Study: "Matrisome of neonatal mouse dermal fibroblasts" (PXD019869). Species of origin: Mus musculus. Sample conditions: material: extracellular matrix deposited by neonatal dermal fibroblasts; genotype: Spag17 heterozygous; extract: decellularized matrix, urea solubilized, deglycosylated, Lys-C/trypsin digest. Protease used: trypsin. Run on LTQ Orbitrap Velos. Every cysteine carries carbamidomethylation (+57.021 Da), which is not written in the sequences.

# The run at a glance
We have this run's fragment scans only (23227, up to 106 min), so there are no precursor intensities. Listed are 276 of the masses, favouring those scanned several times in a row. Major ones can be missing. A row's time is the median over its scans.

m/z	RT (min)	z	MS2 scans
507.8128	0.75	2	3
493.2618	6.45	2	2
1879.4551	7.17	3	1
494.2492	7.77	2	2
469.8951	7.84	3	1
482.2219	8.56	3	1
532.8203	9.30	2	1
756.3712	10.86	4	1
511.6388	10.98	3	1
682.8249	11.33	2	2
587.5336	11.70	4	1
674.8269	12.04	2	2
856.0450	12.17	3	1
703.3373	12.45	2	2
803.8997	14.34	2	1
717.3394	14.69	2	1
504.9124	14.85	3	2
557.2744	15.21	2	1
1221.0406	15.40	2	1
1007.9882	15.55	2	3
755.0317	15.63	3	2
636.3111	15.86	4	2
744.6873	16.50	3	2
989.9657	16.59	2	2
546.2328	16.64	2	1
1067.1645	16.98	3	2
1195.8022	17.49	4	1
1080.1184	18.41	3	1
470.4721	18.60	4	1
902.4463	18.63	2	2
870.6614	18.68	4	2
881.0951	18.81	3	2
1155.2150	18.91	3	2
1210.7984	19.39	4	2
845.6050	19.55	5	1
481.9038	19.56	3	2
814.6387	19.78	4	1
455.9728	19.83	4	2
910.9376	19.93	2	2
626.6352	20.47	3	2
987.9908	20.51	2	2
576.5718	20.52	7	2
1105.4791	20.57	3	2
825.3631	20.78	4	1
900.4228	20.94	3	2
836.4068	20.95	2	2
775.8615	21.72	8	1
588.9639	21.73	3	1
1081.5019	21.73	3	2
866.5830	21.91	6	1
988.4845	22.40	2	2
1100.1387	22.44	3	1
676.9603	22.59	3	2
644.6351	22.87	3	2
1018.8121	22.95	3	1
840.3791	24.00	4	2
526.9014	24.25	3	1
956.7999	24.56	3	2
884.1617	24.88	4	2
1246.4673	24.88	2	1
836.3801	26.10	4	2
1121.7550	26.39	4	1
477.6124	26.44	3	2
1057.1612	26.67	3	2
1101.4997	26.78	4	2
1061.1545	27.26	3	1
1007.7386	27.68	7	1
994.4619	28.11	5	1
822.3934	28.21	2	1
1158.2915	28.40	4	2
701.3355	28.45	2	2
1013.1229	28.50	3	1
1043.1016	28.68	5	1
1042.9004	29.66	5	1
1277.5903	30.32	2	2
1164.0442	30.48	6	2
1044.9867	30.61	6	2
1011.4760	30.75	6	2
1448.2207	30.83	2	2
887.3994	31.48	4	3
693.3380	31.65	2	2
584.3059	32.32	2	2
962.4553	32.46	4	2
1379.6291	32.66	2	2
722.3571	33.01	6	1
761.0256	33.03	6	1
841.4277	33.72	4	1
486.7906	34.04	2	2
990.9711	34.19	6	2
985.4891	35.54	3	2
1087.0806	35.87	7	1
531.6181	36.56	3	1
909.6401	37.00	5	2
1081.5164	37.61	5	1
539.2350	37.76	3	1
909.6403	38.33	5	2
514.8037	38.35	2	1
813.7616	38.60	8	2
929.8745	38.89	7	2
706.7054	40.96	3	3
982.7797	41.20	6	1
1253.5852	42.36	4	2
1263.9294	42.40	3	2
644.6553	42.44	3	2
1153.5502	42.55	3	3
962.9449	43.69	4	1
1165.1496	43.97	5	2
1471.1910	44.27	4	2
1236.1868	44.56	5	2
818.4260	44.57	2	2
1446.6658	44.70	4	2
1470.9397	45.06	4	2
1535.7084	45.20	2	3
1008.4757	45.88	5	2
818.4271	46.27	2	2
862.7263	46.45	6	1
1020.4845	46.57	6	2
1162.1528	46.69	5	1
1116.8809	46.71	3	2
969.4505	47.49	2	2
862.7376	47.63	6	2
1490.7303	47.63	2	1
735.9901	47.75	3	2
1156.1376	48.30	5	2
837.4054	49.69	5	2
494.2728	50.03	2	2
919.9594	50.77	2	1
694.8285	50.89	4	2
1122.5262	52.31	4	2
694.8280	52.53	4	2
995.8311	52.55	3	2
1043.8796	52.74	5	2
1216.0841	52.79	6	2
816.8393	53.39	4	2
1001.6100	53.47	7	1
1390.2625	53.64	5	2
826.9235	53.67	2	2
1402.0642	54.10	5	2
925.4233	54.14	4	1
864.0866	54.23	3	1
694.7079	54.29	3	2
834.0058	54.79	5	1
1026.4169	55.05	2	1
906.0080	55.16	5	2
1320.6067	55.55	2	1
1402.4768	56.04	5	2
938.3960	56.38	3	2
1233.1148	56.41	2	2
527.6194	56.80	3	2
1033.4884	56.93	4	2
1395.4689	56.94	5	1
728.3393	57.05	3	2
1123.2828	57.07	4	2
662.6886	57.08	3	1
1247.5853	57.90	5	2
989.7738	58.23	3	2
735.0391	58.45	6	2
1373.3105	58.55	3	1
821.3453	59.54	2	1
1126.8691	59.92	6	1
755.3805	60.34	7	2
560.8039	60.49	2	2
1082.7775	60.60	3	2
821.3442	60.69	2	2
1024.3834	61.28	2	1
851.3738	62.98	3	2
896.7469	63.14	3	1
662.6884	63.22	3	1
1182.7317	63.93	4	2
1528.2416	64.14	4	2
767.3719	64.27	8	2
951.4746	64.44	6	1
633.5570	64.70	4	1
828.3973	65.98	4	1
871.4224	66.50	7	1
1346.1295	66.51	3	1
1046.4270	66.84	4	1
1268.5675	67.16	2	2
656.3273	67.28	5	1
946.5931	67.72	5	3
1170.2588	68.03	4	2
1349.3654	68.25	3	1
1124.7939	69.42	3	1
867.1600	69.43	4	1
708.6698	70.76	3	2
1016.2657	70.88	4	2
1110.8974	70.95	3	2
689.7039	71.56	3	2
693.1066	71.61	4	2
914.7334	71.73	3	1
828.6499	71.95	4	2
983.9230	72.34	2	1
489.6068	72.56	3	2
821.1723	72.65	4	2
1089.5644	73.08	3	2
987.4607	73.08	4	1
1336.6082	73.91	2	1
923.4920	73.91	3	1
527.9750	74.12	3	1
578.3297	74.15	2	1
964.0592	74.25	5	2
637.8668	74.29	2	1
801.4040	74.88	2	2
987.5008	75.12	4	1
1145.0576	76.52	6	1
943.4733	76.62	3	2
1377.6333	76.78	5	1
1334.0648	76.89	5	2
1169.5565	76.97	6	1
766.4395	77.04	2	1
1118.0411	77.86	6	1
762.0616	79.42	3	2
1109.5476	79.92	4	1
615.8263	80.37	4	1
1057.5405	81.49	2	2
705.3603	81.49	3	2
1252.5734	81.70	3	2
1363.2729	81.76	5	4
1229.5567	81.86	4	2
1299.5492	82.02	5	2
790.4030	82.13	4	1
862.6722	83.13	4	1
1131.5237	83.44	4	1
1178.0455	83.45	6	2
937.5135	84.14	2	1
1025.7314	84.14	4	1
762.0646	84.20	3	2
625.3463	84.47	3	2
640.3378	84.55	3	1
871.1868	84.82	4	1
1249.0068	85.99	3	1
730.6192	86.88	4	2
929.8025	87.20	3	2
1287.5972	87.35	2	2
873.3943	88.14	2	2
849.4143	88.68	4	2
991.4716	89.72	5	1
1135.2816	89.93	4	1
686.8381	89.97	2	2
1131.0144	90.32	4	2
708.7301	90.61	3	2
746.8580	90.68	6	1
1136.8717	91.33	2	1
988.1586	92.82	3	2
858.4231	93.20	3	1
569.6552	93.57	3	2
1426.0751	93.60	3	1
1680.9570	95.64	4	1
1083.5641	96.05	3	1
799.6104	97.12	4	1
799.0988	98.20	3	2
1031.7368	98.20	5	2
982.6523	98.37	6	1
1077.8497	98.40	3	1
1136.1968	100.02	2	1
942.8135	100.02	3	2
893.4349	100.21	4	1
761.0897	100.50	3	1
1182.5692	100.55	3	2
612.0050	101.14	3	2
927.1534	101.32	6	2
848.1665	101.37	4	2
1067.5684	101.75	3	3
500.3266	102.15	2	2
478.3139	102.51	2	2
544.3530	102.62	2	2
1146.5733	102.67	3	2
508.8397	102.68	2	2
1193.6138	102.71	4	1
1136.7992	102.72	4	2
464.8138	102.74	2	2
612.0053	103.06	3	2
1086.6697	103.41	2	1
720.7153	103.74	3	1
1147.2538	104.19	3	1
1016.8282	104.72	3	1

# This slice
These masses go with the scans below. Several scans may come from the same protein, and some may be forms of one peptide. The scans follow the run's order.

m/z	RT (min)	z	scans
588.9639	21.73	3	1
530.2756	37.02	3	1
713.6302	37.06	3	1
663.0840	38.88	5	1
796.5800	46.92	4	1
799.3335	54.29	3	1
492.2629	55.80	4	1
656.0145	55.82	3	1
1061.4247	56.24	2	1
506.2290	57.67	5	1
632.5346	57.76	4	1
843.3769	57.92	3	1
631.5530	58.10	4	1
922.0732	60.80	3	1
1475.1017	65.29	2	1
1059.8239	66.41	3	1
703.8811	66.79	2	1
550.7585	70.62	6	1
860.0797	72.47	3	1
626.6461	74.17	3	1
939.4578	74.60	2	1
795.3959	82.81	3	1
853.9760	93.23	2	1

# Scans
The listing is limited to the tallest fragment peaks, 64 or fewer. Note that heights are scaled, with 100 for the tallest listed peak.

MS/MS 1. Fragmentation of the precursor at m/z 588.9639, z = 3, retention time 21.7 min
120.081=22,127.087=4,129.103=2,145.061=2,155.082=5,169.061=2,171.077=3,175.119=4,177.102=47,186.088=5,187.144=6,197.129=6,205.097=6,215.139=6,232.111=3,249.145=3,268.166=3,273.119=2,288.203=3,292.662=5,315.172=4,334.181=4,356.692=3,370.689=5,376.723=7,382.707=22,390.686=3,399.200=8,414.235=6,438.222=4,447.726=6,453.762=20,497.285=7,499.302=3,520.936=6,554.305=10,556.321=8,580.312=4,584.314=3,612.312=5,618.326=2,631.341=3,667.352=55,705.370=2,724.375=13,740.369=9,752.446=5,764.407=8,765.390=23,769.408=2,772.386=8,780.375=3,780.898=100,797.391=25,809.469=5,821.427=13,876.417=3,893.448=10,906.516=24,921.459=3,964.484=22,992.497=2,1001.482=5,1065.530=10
Peptide candidates:
  AKVAMSHFEPSEYIR (0.90)
Labelled peaks: F immonium = 120.081, y1 = 175.119, y2 = 288.203, y5(2+) = 334.181, y6(2+) = 382.707, y7-18(2+) = 438.222, y4 = 580.312, y5 = 667.352, y6 = 764.407, y7-17 = 876.417, y7 = 893.448, b9 = 1001.482

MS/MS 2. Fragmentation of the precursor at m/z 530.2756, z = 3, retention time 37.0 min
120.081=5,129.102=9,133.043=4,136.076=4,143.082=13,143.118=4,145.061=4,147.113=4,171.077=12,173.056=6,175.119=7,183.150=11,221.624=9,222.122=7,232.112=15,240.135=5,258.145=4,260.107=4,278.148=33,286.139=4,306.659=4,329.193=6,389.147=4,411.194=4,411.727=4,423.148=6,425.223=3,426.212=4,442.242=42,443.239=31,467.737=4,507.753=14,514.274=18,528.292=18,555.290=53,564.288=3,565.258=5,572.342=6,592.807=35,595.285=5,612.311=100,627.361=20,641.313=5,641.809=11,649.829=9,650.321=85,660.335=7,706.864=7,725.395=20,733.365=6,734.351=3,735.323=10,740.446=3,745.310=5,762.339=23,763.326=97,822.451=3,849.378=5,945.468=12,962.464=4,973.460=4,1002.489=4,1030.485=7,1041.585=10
Peptide candidates:
  CVCKPGFILAPNGR (0.99)
Labelled peaks: F immonium = 120.081, a1 = 133.043, y1 = 175.119, y4(2+) = 222.122, a2 = 232.112, b2 = 260.107, y4-17 = 426.212, y4 = 443.239, y5 = 514.274, y6 = 627.361, y7 = 740.446, b7 = 849.378, b8 = 962.464, y10 = 1041.585

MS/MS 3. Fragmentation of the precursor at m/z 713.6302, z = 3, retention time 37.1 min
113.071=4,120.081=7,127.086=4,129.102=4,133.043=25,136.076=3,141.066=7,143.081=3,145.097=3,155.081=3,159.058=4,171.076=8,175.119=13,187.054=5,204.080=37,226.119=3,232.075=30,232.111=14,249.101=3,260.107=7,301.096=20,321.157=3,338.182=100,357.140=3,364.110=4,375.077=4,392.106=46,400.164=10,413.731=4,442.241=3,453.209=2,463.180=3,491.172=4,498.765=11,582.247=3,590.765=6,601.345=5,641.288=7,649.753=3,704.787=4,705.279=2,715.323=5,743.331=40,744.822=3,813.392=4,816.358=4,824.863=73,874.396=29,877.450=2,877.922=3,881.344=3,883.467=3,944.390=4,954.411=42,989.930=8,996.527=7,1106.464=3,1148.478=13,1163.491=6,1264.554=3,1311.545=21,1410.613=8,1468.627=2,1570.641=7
Peptide candidates:
  CACVYGFTGPQCERDYR (0.99)
Labelled peaks: F immonium = 120.081, internal-GP-28 = 127.086, a1 = 133.043, Y immonium = 136.076, internal-GP = 155.081, y1 = 175.119, a2 = 204.080, internal-PQ = 226.119, b2 = 232.075, internal-CV-28 = 232.111, internal-CV = 260.107, y2-17 = 321.157, y2 = 338.182, a3 = 364.110, b3 = 392.106, y3 = 453.209, a4 = 463.180, b4 = 491.172, y9-17(2+) = 582.247, y9(2+) = 590.765, y10(2+) = 641.288, y12(2+) = 743.331, y13(2+) = 824.863, y14(2+) = 874.396, y15(2+) = 954.411, y16(2+) = 989.930, y8-17 = 1106.464, y9-17 = 1163.491, y11-18 = 1410.613, y12-17 = 1468.627

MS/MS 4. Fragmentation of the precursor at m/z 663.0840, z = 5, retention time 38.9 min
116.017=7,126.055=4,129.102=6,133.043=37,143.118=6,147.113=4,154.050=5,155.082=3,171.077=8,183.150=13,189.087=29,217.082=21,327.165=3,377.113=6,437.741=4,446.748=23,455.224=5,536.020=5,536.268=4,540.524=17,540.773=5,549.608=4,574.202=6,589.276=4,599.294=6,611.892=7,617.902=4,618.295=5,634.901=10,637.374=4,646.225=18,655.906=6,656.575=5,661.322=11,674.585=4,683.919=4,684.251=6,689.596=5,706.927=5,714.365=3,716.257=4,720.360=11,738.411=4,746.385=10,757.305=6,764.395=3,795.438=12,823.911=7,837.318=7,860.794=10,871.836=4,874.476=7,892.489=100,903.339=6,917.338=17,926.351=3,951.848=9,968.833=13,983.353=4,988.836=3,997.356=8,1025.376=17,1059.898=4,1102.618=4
Peptide candidates:
  SECCCDGGRGWGHQCELCPLPGTAQYKK (0.90)
Labelled peaks: y1-18 = 129.102, C(cam) immonium = 133.043, y1 = 147.113, internal-PG = 155.082, a2 = 189.087, b2 = 217.082, internal-PGTA = 327.165, b3 = 377.113, y8-18(2+) = 437.741, y8(2+) = 446.748, internal-PGTAQ = 455.224, y5 = 637.374, b16(3+) = 646.225, b17(3+) = 683.919, b17(3+) iso1 = 684.251, y6 = 738.411, y7 = 795.438, y14-18(2+) = 823.911, y8-18 = 874.476, y8 = 892.489, b16(2+) = 968.833, b17(2+) = 1025.376, y10 = 1102.618

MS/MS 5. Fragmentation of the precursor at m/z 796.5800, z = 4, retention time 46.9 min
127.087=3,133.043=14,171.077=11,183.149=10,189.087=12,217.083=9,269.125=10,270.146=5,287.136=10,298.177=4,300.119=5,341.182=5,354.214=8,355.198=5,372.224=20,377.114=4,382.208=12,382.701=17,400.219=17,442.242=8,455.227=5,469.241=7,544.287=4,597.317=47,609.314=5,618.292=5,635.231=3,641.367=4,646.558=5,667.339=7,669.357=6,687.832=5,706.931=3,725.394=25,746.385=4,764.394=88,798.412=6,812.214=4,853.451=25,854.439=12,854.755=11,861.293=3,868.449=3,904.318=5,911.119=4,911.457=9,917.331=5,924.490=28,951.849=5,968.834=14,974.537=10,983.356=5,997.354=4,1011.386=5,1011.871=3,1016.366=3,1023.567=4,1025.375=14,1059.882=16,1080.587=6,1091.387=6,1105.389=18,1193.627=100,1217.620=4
Against scan 4, the neutral mass is about 128.09 Da lighter. Shared peaks include that scan's b2, b3, b16(2+) and b17(2+). Moved by the same mass, divided by the ion's charge: scan 4's y7 to 667.339 (y6 here), y8 to 764.394 (y7 here), y8(2+) to 382.701 (y7(2+) here), y10 to 974.537 (y9 here).
Peptide candidates:
  SECCCDGGRGWGHQCELCPLPGTAQYK (0.90)
Labelled peaks: C(cam) immonium = 133.043, a2 = 189.087, b2 = 217.083, b3 = 377.114, y7(2+) = 382.701, internal-PGTAQ = 455.227, internal-PGTAQY = 618.292, y6 = 667.339, y7-18 = 746.385, y7 = 764.394, b15(2+) = 904.318, b16(2+) = 968.834, y9 = 974.537, b17-18(2+) = 1016.366, b17(2+) = 1025.375, b18(2+) = 1105.389

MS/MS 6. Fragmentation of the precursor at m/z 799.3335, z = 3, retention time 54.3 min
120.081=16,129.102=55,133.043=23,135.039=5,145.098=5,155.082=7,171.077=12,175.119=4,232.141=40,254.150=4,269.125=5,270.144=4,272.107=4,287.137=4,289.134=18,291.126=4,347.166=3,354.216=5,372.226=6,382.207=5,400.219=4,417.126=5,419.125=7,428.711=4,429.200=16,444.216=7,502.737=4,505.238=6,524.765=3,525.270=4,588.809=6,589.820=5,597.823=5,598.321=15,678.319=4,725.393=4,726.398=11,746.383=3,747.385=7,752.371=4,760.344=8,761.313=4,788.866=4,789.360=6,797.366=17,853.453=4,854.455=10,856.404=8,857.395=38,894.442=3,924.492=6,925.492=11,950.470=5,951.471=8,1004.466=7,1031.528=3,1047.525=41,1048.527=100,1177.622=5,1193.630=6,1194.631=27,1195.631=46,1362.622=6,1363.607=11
Peptide candidates:
  GVTCEDVNECEVFPGVCPN(+0.98)GR (0.90)
Labelled peaks: F immonium = 120.081, a2 = 129.102, C(cam) immonium = 133.043, y1 = 175.119, y2 = 232.141, internal-PGV = 254.150, y3 = 347.166, internal-ECE = 419.125, y8(2+) = 429.200, y4 = 444.216, y9(2+) = 502.737, y7 = 760.344, b7 = 761.313, y8 = 857.395, y9 = 1004.466

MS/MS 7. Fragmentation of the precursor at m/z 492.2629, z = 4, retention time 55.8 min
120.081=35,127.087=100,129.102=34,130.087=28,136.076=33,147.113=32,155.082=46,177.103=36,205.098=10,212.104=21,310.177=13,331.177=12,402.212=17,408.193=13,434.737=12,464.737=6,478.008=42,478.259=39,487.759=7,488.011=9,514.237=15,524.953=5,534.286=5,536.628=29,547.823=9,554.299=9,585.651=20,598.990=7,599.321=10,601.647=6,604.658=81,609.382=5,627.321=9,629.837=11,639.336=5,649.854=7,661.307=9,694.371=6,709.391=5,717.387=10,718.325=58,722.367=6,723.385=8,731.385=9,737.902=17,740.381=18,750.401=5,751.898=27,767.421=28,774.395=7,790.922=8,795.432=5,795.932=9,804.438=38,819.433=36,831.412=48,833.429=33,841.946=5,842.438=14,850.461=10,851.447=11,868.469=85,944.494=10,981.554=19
Peptide candidates:
  GPGFANRGDILTGRPFYK (0.99)
Labelled peaks: F immonium = 120.081, a2 = 127.087, y1-18 = 129.102, y1-17 = 130.087, Y immonium = 136.076, y1 = 147.113, b2 = 155.082, internal-GF-28 = 177.103, internal-GF = 205.098, b3 = 212.104, y2 = 310.177, internal-PFY = 408.193, y7(2+) = 434.737, y17(4+) = 478.008, y17(4+) iso1 = 478.259, parent-18(4+) = 487.759, parent-17(4+) = 488.011, y14(3+) = 536.628, y9(2+) = 547.823, y4 = 554.299, y15(3+) = 585.651, y16(3+) = 604.658, y6-17 = 750.401, y6 = 767.421, y14-18(2+) = 795.432, y14-17(2+) = 795.932, y14(2+) = 804.438, y7-18 = 850.461, y7-17 = 851.447, y7 = 868.469, y8 = 981.554

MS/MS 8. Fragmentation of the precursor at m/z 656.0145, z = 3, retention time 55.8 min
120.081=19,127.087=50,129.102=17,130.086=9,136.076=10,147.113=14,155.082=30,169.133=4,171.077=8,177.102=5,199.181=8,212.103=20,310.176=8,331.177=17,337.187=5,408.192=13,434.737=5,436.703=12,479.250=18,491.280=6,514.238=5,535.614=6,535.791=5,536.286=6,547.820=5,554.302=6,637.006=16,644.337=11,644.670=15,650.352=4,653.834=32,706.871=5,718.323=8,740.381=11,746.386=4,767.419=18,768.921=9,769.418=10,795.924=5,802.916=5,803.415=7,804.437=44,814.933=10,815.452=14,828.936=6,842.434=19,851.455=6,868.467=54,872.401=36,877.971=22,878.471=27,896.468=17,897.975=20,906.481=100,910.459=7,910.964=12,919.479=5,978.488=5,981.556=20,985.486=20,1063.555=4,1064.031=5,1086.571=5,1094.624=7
The same neutral mass as scan 7, at another charge and at about the same time. The peaks in common include scan 7's y2, y4, y6, y7, y7(2+), y8, y9(2+) and y14(2+).
Peptide candidates:
  GPGFANRGDILTGRPFYK (0.99)
Labelled peaks: F immonium = 120.081, a2 = 127.087, y1-18 = 129.102, y1-17 = 130.086, Y immonium = 136.076, y1 = 147.113, b2 = 155.082, b3 = 212.103, y2 = 310.176, internal-PFY = 408.192, y7(2+) = 434.737, b9(2+) = 436.703, y8(2+) = 491.280, y4-18 = 536.286, y9(2+) = 547.820, y4 = 554.302, y17(3+) = 637.006, b14(2+) = 706.871, y6 = 767.419, y13(2+) = 768.921, y13(2+) iso1 = 769.418, y14-17(2+) = 795.924, y14(2+) = 804.437, b16(2+) = 828.936, y7 = 868.467, b9 = 872.401, y15(2+) = 877.971, y15(2+) iso1 = 878.471, y16-17(2+) = 897.975, y16(2+) = 906.481, b17(2+) = 910.459, b17(2+) iso1 = 910.964, y8 = 981.556, b10 = 985.486

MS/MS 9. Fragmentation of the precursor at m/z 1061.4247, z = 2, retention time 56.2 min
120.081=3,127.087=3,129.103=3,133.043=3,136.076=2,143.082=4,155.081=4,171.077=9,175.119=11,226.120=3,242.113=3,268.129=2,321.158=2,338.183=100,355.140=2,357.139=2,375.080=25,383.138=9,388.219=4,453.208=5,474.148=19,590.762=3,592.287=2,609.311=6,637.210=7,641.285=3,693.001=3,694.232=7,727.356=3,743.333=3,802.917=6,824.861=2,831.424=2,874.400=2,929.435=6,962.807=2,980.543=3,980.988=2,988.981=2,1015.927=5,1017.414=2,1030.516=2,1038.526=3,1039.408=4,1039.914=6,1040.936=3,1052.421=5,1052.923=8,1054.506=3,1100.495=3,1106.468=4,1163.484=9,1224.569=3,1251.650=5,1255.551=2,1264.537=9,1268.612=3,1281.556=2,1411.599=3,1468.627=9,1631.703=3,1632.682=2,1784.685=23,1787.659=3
Peptide candidates: not identified

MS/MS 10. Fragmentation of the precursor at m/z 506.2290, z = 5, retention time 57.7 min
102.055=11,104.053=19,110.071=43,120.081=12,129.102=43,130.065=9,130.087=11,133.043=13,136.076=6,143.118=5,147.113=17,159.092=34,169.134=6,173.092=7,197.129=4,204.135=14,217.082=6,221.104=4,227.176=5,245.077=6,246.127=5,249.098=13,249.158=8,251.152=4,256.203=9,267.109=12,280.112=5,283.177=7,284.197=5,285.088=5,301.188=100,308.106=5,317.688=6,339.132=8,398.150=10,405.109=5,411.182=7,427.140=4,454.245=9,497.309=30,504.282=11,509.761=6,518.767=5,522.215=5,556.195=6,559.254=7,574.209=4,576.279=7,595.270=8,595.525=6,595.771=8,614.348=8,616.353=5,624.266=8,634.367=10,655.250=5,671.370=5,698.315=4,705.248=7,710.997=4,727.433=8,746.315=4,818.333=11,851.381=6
Peptide candidates:
  MEHCFLKWDEDECIHPVPGK (0.99)
Labelled peaks: E immonium = 102.055, M immonium = 104.053, H immonium = 110.071, F immonium = 120.081, y1-18 = 129.102, y1-17 = 130.087, C(cam) immonium = 133.043, y1 = 147.113, W immonium = 159.092, internal-PV-28 = 169.134, internal-PV = 197.129, y2 = 204.135, internal-DE-28 = 217.082, internal-DE = 245.077, internal-EH-18 = 249.098, y5(2+) = 249.158, internal-IH = 251.152, internal-EH = 267.109, internal-CF-28 = 280.112, y3-18 = 283.177, y3 = 301.188, internal-CF = 308.106, y6(2+) = 317.688, b3 = 398.150, internal-DEC = 405.109, internal-CIH = 411.182, internal-EHC = 427.140, y8(2+) = 454.245, y5 = 497.309, y9-18(2+) = 509.761, y9(2+) = 518.767, internal-KWDE = 559.254, internal-EHCF = 574.209, y10(2+) = 576.279, b9(2+) = 624.266, y6 = 634.367, y12(2+) = 698.315, b5 = 705.248, b6 = 818.333

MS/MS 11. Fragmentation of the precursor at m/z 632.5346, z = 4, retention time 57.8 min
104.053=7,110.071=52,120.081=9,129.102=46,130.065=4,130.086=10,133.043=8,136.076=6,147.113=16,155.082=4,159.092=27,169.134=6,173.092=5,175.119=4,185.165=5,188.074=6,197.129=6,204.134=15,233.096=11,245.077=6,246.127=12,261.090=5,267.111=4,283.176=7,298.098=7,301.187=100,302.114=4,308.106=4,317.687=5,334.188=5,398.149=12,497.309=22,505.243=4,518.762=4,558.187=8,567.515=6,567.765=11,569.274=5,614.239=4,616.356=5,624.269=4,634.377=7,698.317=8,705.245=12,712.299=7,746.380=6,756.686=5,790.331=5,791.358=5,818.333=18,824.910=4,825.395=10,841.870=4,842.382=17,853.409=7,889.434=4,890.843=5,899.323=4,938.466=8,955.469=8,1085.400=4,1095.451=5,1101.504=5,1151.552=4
Same neutral mass as scan 10, at another charge and at about the same time. The peaks in common include scan 10's b9(2+), y1, y2, y3, y5, y6(2+), y9(2+) and y12(2+).
Peptide candidates:
  MEHCFLKWDEDECIHPVPGK (0.99)
Labelled peaks: M immonium = 104.053, H immonium = 110.071, F immonium = 120.081, y1-18 = 129.102, y1-17 = 130.086, C(cam) immonium = 133.043, y1 = 147.113, internal-PG = 155.082, W immonium = 159.092, internal-PV-28 = 169.134, internal-PV = 197.129, y2 = 204.134, a2 = 233.096, internal-DE = 245.077, b2 = 261.090, internal-EH = 267.111, y3-18 = 283.176, internal-HC = 298.098, y3 = 301.187, internal-WD = 302.114, internal-CF = 308.106, y6(2+) = 317.687, internal-HPV = 334.188, b3 = 398.149, y5 = 497.309, y9(2+) = 518.762, y18(4+) = 567.515, y10-17(2+) = 567.765, b9(2+) = 624.269, y12(2+) = 698.317, b5 = 705.245, y13(2+) = 791.358, b6 = 818.333, b13(2+) = 890.843, y10 = 1151.552

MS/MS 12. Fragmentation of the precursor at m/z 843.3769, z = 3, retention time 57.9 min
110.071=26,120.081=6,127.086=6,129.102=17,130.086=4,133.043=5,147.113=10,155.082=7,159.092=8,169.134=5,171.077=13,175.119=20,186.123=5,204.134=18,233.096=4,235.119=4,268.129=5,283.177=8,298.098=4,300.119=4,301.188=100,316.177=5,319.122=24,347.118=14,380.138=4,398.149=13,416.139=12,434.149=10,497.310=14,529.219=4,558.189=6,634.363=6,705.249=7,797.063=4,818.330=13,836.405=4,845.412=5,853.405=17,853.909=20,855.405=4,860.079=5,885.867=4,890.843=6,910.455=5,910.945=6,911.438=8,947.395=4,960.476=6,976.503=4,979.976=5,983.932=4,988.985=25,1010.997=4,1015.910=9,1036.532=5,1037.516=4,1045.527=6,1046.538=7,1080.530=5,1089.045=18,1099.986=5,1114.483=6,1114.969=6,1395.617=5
Peptide candidates:
  MEHCFLKWDEDECIHPVPGK picked at isotope +1 (0.99)
Labelled peaks: H immonium = 110.071, F immonium = 120.081, internal-PG-28 = 127.086, y1-18 = 129.102, y1-17 = 130.086, C(cam) immonium = 133.043, y1 = 147.113, internal-PG = 155.082, W immonium = 159.092, y2-18 = 186.123, y2 = 204.134, a2 = 233.096, internal-HP = 235.119, y3-18 = 283.177, internal-HC = 298.098, y3 = 301.188, b3-18 = 380.138, b3 = 398.149, y5 = 497.310, b4 = 558.189, y6 = 634.363, b5 = 705.249, b6 = 818.330, y14(2+) = 855.405, b13(2+) = 890.843, b14(2+) = 947.395, b15(2+) = 1015.910, y9 = 1036.532, b8-18 = 1114.483, y12 = 1395.617

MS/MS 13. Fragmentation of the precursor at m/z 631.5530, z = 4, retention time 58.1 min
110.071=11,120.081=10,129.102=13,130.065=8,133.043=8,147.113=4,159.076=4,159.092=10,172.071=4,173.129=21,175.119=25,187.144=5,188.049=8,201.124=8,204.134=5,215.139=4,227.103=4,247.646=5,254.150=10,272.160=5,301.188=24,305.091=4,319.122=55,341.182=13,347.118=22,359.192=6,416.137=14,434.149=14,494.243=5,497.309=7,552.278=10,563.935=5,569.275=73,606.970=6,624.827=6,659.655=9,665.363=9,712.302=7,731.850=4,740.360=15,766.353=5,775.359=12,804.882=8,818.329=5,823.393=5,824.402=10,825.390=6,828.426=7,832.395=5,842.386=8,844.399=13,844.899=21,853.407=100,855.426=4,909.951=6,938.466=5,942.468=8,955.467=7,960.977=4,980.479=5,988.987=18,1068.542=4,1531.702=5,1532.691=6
Peptide candidates:
  CWSIGTIPEACPVRGSEEYRR (0.99)
Labelled peaks: a1 = 133.043, internal-GT = 159.076, W immonium = 159.092, internal-SI-28 = 173.129, y1 = 175.119, internal-TI-28 = 187.144, internal-SI = 201.124, internal-TI = 215.139, internal-PE = 227.103, y3(2+) = 247.646, internal-IGT-18 = 254.150, internal-IGT = 272.160, a2 = 319.122, b2 = 347.118, internal-SIGT = 359.192, b3-18 = 416.137, b3 = 434.149, y14(3+) = 569.275, y15(3+) = 606.970, y10(2+) = 624.827, y17(3+) = 659.655, y12-17(2+) = 731.850, y12(2+) = 740.360, y13(2+) = 804.882, y14-18(2+) = 844.399, y14-17(2+) = 844.899, y14(2+) = 853.407, y15(2+) = 909.951, y17-17(2+) = 980.479, y17(2+) = 988.987

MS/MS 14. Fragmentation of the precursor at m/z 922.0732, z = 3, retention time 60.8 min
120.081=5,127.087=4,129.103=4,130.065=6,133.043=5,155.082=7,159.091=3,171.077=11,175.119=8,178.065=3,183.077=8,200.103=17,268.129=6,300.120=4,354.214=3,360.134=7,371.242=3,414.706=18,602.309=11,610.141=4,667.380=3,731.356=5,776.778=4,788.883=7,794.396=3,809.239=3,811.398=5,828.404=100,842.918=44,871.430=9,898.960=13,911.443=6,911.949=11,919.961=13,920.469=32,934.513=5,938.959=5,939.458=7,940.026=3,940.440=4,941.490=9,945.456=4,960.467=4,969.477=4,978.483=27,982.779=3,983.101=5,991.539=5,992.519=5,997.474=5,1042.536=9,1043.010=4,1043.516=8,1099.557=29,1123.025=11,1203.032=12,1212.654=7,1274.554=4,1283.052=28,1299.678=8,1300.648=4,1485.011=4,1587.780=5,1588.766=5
Peptide candidates:
  AQCCCEPGRCWSIGTIPEACPVR (0.99)
Labelled peaks: internal-PG-28 = 127.087, C(cam) immonium = 133.043, internal-PG = 155.082, W immonium = 159.091, y1 = 175.119, b2-17 = 183.077, b2 = 200.103, y3-17 = 354.214, b3 = 360.134, y3 = 371.242, y7(2+) = 414.706, y5 = 602.309, internal-CCCE = 610.141, y6 = 731.356, b12(2+) = 776.778, b6 = 809.239, y7 = 828.404, y8 = 941.490, y17-18(2+) = 969.477, y17(2+) = 978.483, y9 = 1042.536, y18(2+) = 1043.010, y18(2+) iso1 = 1043.516, y10 = 1099.557, y19(2+) = 1123.025, y20(2+) = 1203.032, y11 = 1212.654, y21(2+) = 1283.052, y12 = 1299.678

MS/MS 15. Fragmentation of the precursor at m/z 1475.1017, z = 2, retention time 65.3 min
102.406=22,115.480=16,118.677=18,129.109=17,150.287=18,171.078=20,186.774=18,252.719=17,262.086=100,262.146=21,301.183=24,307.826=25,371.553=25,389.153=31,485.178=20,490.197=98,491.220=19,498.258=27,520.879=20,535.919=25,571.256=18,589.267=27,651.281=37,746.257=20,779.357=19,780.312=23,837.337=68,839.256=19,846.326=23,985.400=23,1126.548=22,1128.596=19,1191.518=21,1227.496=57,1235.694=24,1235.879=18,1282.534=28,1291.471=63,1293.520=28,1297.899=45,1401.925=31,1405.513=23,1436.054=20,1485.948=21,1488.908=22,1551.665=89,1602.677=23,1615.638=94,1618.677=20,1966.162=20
Peptide candidates:
  TCIDVNECDLNPNICM(+15.99)FGECENTK (0.90)
Labelled peaks: b2 = 262.086, b4 = 490.197, b5-18 = 571.256, b5 = 589.267, y5 = 651.281, y6 = 780.312, y7 = 837.337, y10 = 1291.471, y13 = 1615.638

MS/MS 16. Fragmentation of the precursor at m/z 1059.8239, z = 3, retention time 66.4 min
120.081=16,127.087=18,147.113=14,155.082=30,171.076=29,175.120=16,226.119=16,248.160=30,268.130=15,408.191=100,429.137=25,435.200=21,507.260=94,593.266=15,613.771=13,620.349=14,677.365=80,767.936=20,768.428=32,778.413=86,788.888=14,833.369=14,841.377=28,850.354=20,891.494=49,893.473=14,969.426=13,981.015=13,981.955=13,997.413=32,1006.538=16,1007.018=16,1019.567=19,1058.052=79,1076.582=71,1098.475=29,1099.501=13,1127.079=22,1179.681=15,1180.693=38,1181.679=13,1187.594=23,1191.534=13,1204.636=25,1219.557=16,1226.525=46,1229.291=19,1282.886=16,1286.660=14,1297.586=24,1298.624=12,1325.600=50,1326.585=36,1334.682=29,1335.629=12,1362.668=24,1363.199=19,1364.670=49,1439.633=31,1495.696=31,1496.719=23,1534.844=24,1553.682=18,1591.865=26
Peptide candidates:
  DYRTGPCFTQVNNQMCQGQLTGIVCTK picked at isotope +1 (0.99)
Labelled peaks: F immonium = 120.081, internal-GP-28 = 127.087, y1 = 147.113, internal-GP = 155.082, y2 = 248.160, y3 = 408.191, b3 = 435.200, y4 = 507.260, b5 = 593.266, b10(2+) = 613.771, y5 = 620.349, y6 = 677.365, y7 = 778.413, b14(2+) = 841.377, b7 = 850.354, y8 = 891.494, a8 = 969.426, b8 = 997.413, y9 = 1019.567, y10 = 1076.582, b9 = 1098.475, y11-17 = 1187.594, y11 = 1204.636, b10 = 1226.525, b11 = 1325.600, b23-18(2+) = 1326.585, y12 = 1364.670, b12 = 1439.633, y13 = 1495.696, b13 = 1553.682

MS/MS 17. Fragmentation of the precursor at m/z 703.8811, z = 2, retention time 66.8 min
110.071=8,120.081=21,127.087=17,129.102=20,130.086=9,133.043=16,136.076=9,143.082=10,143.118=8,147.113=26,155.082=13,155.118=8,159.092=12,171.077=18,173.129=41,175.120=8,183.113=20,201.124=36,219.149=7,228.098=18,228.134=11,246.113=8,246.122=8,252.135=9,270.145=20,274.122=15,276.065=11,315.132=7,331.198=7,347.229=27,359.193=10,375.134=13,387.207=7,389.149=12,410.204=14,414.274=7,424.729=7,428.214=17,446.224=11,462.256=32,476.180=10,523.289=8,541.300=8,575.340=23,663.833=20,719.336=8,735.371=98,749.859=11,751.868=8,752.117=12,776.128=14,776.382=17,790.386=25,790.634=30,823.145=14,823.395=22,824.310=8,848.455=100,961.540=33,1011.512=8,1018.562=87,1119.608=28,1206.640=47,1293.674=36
Peptide candidates:
  LSSTGLICIDSLK (0.99)
Labelled peaks: y1-18 = 129.102, y1-17 = 130.086, C(cam) immonium = 133.043, y1 = 147.113, a2 = 173.129, b2-18 = 183.113, b2 = 201.124, b3-18 = 270.145, internal-IC = 274.122, y3 = 347.229, internal-STGL = 359.193, internal-LIC = 387.207, internal-CID = 389.149, y7(2+) = 424.729, b5-18 = 428.214, b5 = 446.224, y4 = 462.256, internal-CIDS = 476.180, b6-18 = 541.300, y5 = 575.340, y6 = 735.371, y7 = 848.455, y8 = 961.540, y9 = 1018.562, y10 = 1119.608, y11 = 1206.640, y12 = 1293.674

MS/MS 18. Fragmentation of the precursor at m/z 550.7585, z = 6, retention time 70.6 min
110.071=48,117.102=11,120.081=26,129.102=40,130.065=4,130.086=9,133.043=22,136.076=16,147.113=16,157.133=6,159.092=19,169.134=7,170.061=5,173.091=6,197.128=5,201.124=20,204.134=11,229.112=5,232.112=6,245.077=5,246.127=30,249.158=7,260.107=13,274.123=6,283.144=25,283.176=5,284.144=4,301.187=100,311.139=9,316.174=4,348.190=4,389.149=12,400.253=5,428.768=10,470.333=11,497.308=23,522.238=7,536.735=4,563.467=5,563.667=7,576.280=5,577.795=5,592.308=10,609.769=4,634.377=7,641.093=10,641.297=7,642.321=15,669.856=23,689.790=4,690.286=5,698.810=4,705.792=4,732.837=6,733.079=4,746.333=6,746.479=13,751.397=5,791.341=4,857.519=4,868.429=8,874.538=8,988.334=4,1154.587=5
Compared with scan 11, the neutral mass is about 772.40 Da heavier. Shared peaks include that scan's y1, y2, y3 and y5.
Peptide candidates:
  VCLDIRM(+15.99)EHCFLKWDEDECIHPVPGK (0.90)
Labelled peaks: H immonium = 110.071, F immonium = 120.081, y1-18 = 129.102, y1-17 = 130.086, C(cam) immonium = 133.043, y1 = 147.113, W immonium = 159.092, internal-PV-28 = 169.134, internal-PV = 197.128, y2 = 204.134, a2 = 232.112, internal-DE = 245.077, internal-CL-28 = 246.127, y5(2+) = 249.158, b2 = 260.107, internal-CL = 274.123, y3-18 = 283.176, y3 = 301.187, internal-CLD = 389.149, y4 = 400.253, y5 = 497.308, y10(2+) = 576.280

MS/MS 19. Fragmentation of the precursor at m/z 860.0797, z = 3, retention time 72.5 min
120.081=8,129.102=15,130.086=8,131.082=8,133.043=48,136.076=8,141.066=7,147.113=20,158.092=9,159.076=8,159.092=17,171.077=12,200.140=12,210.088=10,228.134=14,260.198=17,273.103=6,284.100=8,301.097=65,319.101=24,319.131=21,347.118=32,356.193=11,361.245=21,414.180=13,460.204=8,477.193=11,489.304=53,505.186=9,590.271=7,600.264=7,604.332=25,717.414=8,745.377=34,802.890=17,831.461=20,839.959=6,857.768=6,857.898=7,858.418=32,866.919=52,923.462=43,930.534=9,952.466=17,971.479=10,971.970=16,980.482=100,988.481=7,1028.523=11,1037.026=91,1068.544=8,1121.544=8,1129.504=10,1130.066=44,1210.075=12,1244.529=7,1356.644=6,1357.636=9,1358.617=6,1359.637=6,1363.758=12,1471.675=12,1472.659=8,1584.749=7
Peptide candidates:
  GTCWLNIQDNRCEVNIN(+0.98)GATLK picked at isotope +1 (0.90)
Labelled peaks: y1-18 = 129.102, y1-17 = 130.086, a2 = 131.082, C(cam) immonium = 133.043, b2-18 = 141.066, y1 = 147.113, b2 = 159.076, W immonium = 159.092, internal-LN-28 = 200.140, internal-LN = 228.134, y2 = 260.198, b3-18 = 301.097, internal-CW = 347.118, internal-NIQ = 356.193, y3 = 361.245, internal-CWL = 460.204, a4 = 477.193, y5 = 489.304, b4 = 505.186, b5-18 = 600.264, y6 = 604.332, y7 = 717.414, y13(2+) = 745.377, y14(2+) = 802.890, y8 = 831.461, y15(2+) = 866.919, y16(2+) = 923.462, y9 = 930.534, y17-18(2+) = 971.479, y17-17(2+) = 971.970, y17(2+) = 980.482, y18(2+) = 1037.026, y19-17(2+) = 1121.544, y19(2+) = 1130.066, y20(2+) = 1210.075, b11 = 1358.617

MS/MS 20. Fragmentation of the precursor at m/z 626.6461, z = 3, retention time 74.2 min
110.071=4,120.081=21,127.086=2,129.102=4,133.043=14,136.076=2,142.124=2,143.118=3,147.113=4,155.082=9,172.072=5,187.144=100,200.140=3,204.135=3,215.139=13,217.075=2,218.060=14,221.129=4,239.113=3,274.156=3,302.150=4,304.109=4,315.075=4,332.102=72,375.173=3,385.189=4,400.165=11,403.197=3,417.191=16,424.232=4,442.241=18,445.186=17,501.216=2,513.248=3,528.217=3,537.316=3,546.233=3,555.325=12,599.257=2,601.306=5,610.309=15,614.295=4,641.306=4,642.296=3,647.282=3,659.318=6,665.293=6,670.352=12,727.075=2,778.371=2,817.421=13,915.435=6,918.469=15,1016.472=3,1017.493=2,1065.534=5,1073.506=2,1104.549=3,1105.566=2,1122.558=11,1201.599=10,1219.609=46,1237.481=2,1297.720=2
Peptide candidates:
  TICGNIPGFTFDIHTGK (0.99)
Labelled peaks: H immonium = 110.071, F immonium = 120.081, internal-PG-28 = 127.086, y1-18 = 129.102, C(cam) immonium = 133.043, y1 = 147.113, internal-PG = 155.082, internal-GN = 172.072, a2 = 187.144, y2 = 204.135, b2 = 215.139, internal-CG = 218.060, internal-HT = 239.113, internal-PGF = 302.150, internal-CGN = 332.102, b3 = 375.173, internal-PGFT = 403.197, y4-18 = 424.232, y4 = 442.241, internal-ICGN = 445.186, internal-FDIH = 513.248, y5-18 = 537.316, b5 = 546.233, y5 = 555.325, y11-18(2+) = 601.306, y11(2+) = 610.309, b6-18 = 641.306, b6-17 = 642.296, b6 = 659.318, internal-PGFTFD = 665.293, y6 = 670.352, b14-18(2+) = 778.371, y7 = 817.421, y8 = 918.469, y9 = 1065.534, y10-18 = 1104.549, y10 = 1122.558, y11-18 = 1201.599, y11 = 1219.609

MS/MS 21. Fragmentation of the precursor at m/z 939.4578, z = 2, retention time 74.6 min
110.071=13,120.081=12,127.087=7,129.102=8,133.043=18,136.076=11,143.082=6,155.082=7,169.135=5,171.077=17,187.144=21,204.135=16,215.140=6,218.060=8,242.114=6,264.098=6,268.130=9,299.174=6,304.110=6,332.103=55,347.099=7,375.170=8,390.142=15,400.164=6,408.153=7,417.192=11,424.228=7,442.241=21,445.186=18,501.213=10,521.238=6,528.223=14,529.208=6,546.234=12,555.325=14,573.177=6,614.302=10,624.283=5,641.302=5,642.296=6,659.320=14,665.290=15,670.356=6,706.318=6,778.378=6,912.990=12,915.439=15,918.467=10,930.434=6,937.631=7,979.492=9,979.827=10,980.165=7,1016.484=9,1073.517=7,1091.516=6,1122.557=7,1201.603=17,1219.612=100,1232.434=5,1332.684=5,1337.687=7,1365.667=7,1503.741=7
Same neutral mass as scan 20, at another charge and at about the same time. The peaks in common include scan 20's b6, y2, y4, y5, y6, y8, y10 and y11.
Peptide candidates:
  TICGNIPGFTFDIHTGK (0.90)
Labelled peaks: H immonium = 110.071, F immonium = 120.081, internal-PG-28 = 127.087, y1-18 = 129.102, C(cam) immonium = 133.043, internal-PG = 155.082, a2 = 187.144, y2 = 204.135, b2 = 215.140, internal-CG = 218.060, internal-CGN = 332.103, b3 = 375.170, y4-18 = 424.228, y4 = 442.241, internal-ICGN = 445.186, b5-18 = 528.223, b5-17 = 529.208, b5 = 546.234, y5 = 555.325, b6-18 = 641.302, b6-17 = 642.296, b6 = 659.320, internal-PGFTFD = 665.290, y6 = 670.356, b14-18(2+) = 778.378, y8 = 918.467, y10 = 1122.557, y11-18 = 1201.603, y11 = 1219.612, y12 = 1332.684

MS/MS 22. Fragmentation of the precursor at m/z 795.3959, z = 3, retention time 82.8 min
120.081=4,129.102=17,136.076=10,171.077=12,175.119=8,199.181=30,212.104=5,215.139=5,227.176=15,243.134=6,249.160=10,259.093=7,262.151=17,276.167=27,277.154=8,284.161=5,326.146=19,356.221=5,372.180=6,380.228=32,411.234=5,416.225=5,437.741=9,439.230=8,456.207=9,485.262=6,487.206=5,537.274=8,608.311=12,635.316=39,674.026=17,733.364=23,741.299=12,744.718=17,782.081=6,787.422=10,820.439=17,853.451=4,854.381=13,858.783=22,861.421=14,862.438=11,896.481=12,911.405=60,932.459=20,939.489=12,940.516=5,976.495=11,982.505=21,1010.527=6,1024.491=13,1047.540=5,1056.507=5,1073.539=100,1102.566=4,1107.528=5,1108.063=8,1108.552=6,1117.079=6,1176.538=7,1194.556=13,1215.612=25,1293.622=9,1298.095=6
Peptide candidates:
  (+43.01)-VVHCSDLGLTSVPNNIPFDTR (0.50)
  another sequence or form (0.50)
Labelled peaks: F immonium = 120.081, y1 = 175.119, y2 = 276.167, internal-SVP = 284.161, internal-PNN = 326.146, internal-PNNI = 439.230, b8(2+) = 456.207, y9(2+) = 537.274, y5 = 635.316, b6 = 741.299, b7 = 854.381, y7 = 862.438, b8 = 911.405, y8 = 976.495, b9 = 1024.491, y9-17 = 1056.507, y9 = 1073.539, b10-18 = 1107.528, b11-18 = 1194.556, b12-18 = 1293.622

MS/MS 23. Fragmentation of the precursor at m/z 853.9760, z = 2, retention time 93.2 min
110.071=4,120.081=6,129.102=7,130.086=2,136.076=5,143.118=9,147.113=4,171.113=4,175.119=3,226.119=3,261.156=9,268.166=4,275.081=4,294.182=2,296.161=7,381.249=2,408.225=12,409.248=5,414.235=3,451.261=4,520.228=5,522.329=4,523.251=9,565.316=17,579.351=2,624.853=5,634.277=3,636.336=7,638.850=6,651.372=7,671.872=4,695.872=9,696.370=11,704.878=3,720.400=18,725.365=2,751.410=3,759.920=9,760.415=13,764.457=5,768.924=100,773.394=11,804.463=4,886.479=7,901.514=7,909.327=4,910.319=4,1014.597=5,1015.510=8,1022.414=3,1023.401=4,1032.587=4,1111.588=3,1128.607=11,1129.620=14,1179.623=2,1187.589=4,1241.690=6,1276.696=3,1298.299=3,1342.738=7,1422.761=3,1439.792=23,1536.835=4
Peptide candidates:
  GLPPTLLELHLDFNK (0.99)
Labelled peaks: H immonium = 110.071, F immonium = 120.081, y1-18 = 129.102, y1-17 = 130.086, a2 = 143.118, y1 = 147.113, b2 = 171.113, y2 = 261.156, b3 = 268.166, internal-PPT = 296.161, y3 = 408.225, internal-LPPT = 409.248, internal-PPTLL = 522.329, y4 = 523.251, b6 = 579.351, y5 = 636.336, internal-PPTLLE = 651.372, y11(2+) = 671.872, y12(2+) = 720.400, y13-18(2+) = 759.920, y13-17(2+) = 760.415, y13(2+) = 768.924, y6 = 773.394, y7 = 886.479, y9-17 = 1111.588, y9 = 1128.607, y9 iso1 = 1129.620, y10 = 1241.690, y11 = 1342.738, y12-17 = 1422.761, y12 = 1439.792, y13 = 1536.835

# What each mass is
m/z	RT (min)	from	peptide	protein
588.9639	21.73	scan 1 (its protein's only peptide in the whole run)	AKVAMSHFEPSEYIR	Aco2 (rests on one peptide)
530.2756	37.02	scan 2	CVCKPGFILAPNGR	Fbn2
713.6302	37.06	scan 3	CACVYGFTGPQCERDYR	Fbn2
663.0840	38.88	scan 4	SECCCDGGRGWGHQCELCPLPGTAQYKK	Fbn2
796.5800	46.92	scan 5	SECCCDGGRGWGHQCELCPLPGTAQYK	Fbn2
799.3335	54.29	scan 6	GVTCEDVNECEVFPGVCPN(+0.98)GR	Fbn2
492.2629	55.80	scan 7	GPGFANRGDILTGRPFYK	Fbn2
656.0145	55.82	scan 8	GPGFANRGDILTGRPFYK	Fbn2
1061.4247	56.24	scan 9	unlabelled	-
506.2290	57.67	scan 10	MEHCFLKWDEDECIHPVPGK	Fbn2
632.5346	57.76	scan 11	MEHCFLKWDEDECIHPVPGK	Fbn2
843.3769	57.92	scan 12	MEHCFLKWDEDECIHPVPGK picked at isotope +1	Fbn2
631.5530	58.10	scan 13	CWSIGTIPEACPVRGSEEYRR	Fbn2
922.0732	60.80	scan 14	AQCCCEPGRCWSIGTIPEACPVR	Fbn2
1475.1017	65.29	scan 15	TCIDVNECDLNPNICM(+15.99)FGECENTK	Fbn2
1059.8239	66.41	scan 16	DYRTGPCFTQVNNQMCQGQLTGIVCTK picked at isotope +1	Fbn2
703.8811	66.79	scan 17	LSSTGLICIDSLK	Fbn2
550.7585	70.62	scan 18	VCLDIRM(+15.99)EHCFLKWDEDECIHPVPGK	Fbn2
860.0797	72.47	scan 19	GTCWLNIQDNRCEVNIN(+0.98)GATLK picked at isotope +1	Fbn2
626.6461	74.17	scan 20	TICGNIPGFTFDIHTGK	Fbn2
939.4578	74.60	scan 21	TICGNIPGFTFDIHTGK	Fbn2
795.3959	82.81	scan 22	(+43.01)-VVHCSDLGLTSVPNNIPFDTR (uncertain)	Aspn, if the peptide is right
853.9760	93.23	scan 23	GLPPTLLELHLDFNK	Aspn

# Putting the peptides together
- Scans 2, 3, 4, 5, 6, 7, 8, 10, 11, 12, 13, 14, 15, 16, 17, 18, 19, 20 and 21: 15 peptides of Fibrillin-2 (Fbn2, Q61555). These scans cover residues 196-236, 386-415, 634-647, 876-910, 943-963, 987-1012, 1048-1065, 1315-1338, 1782-1798 and 2401-2428 of its 2907 residues.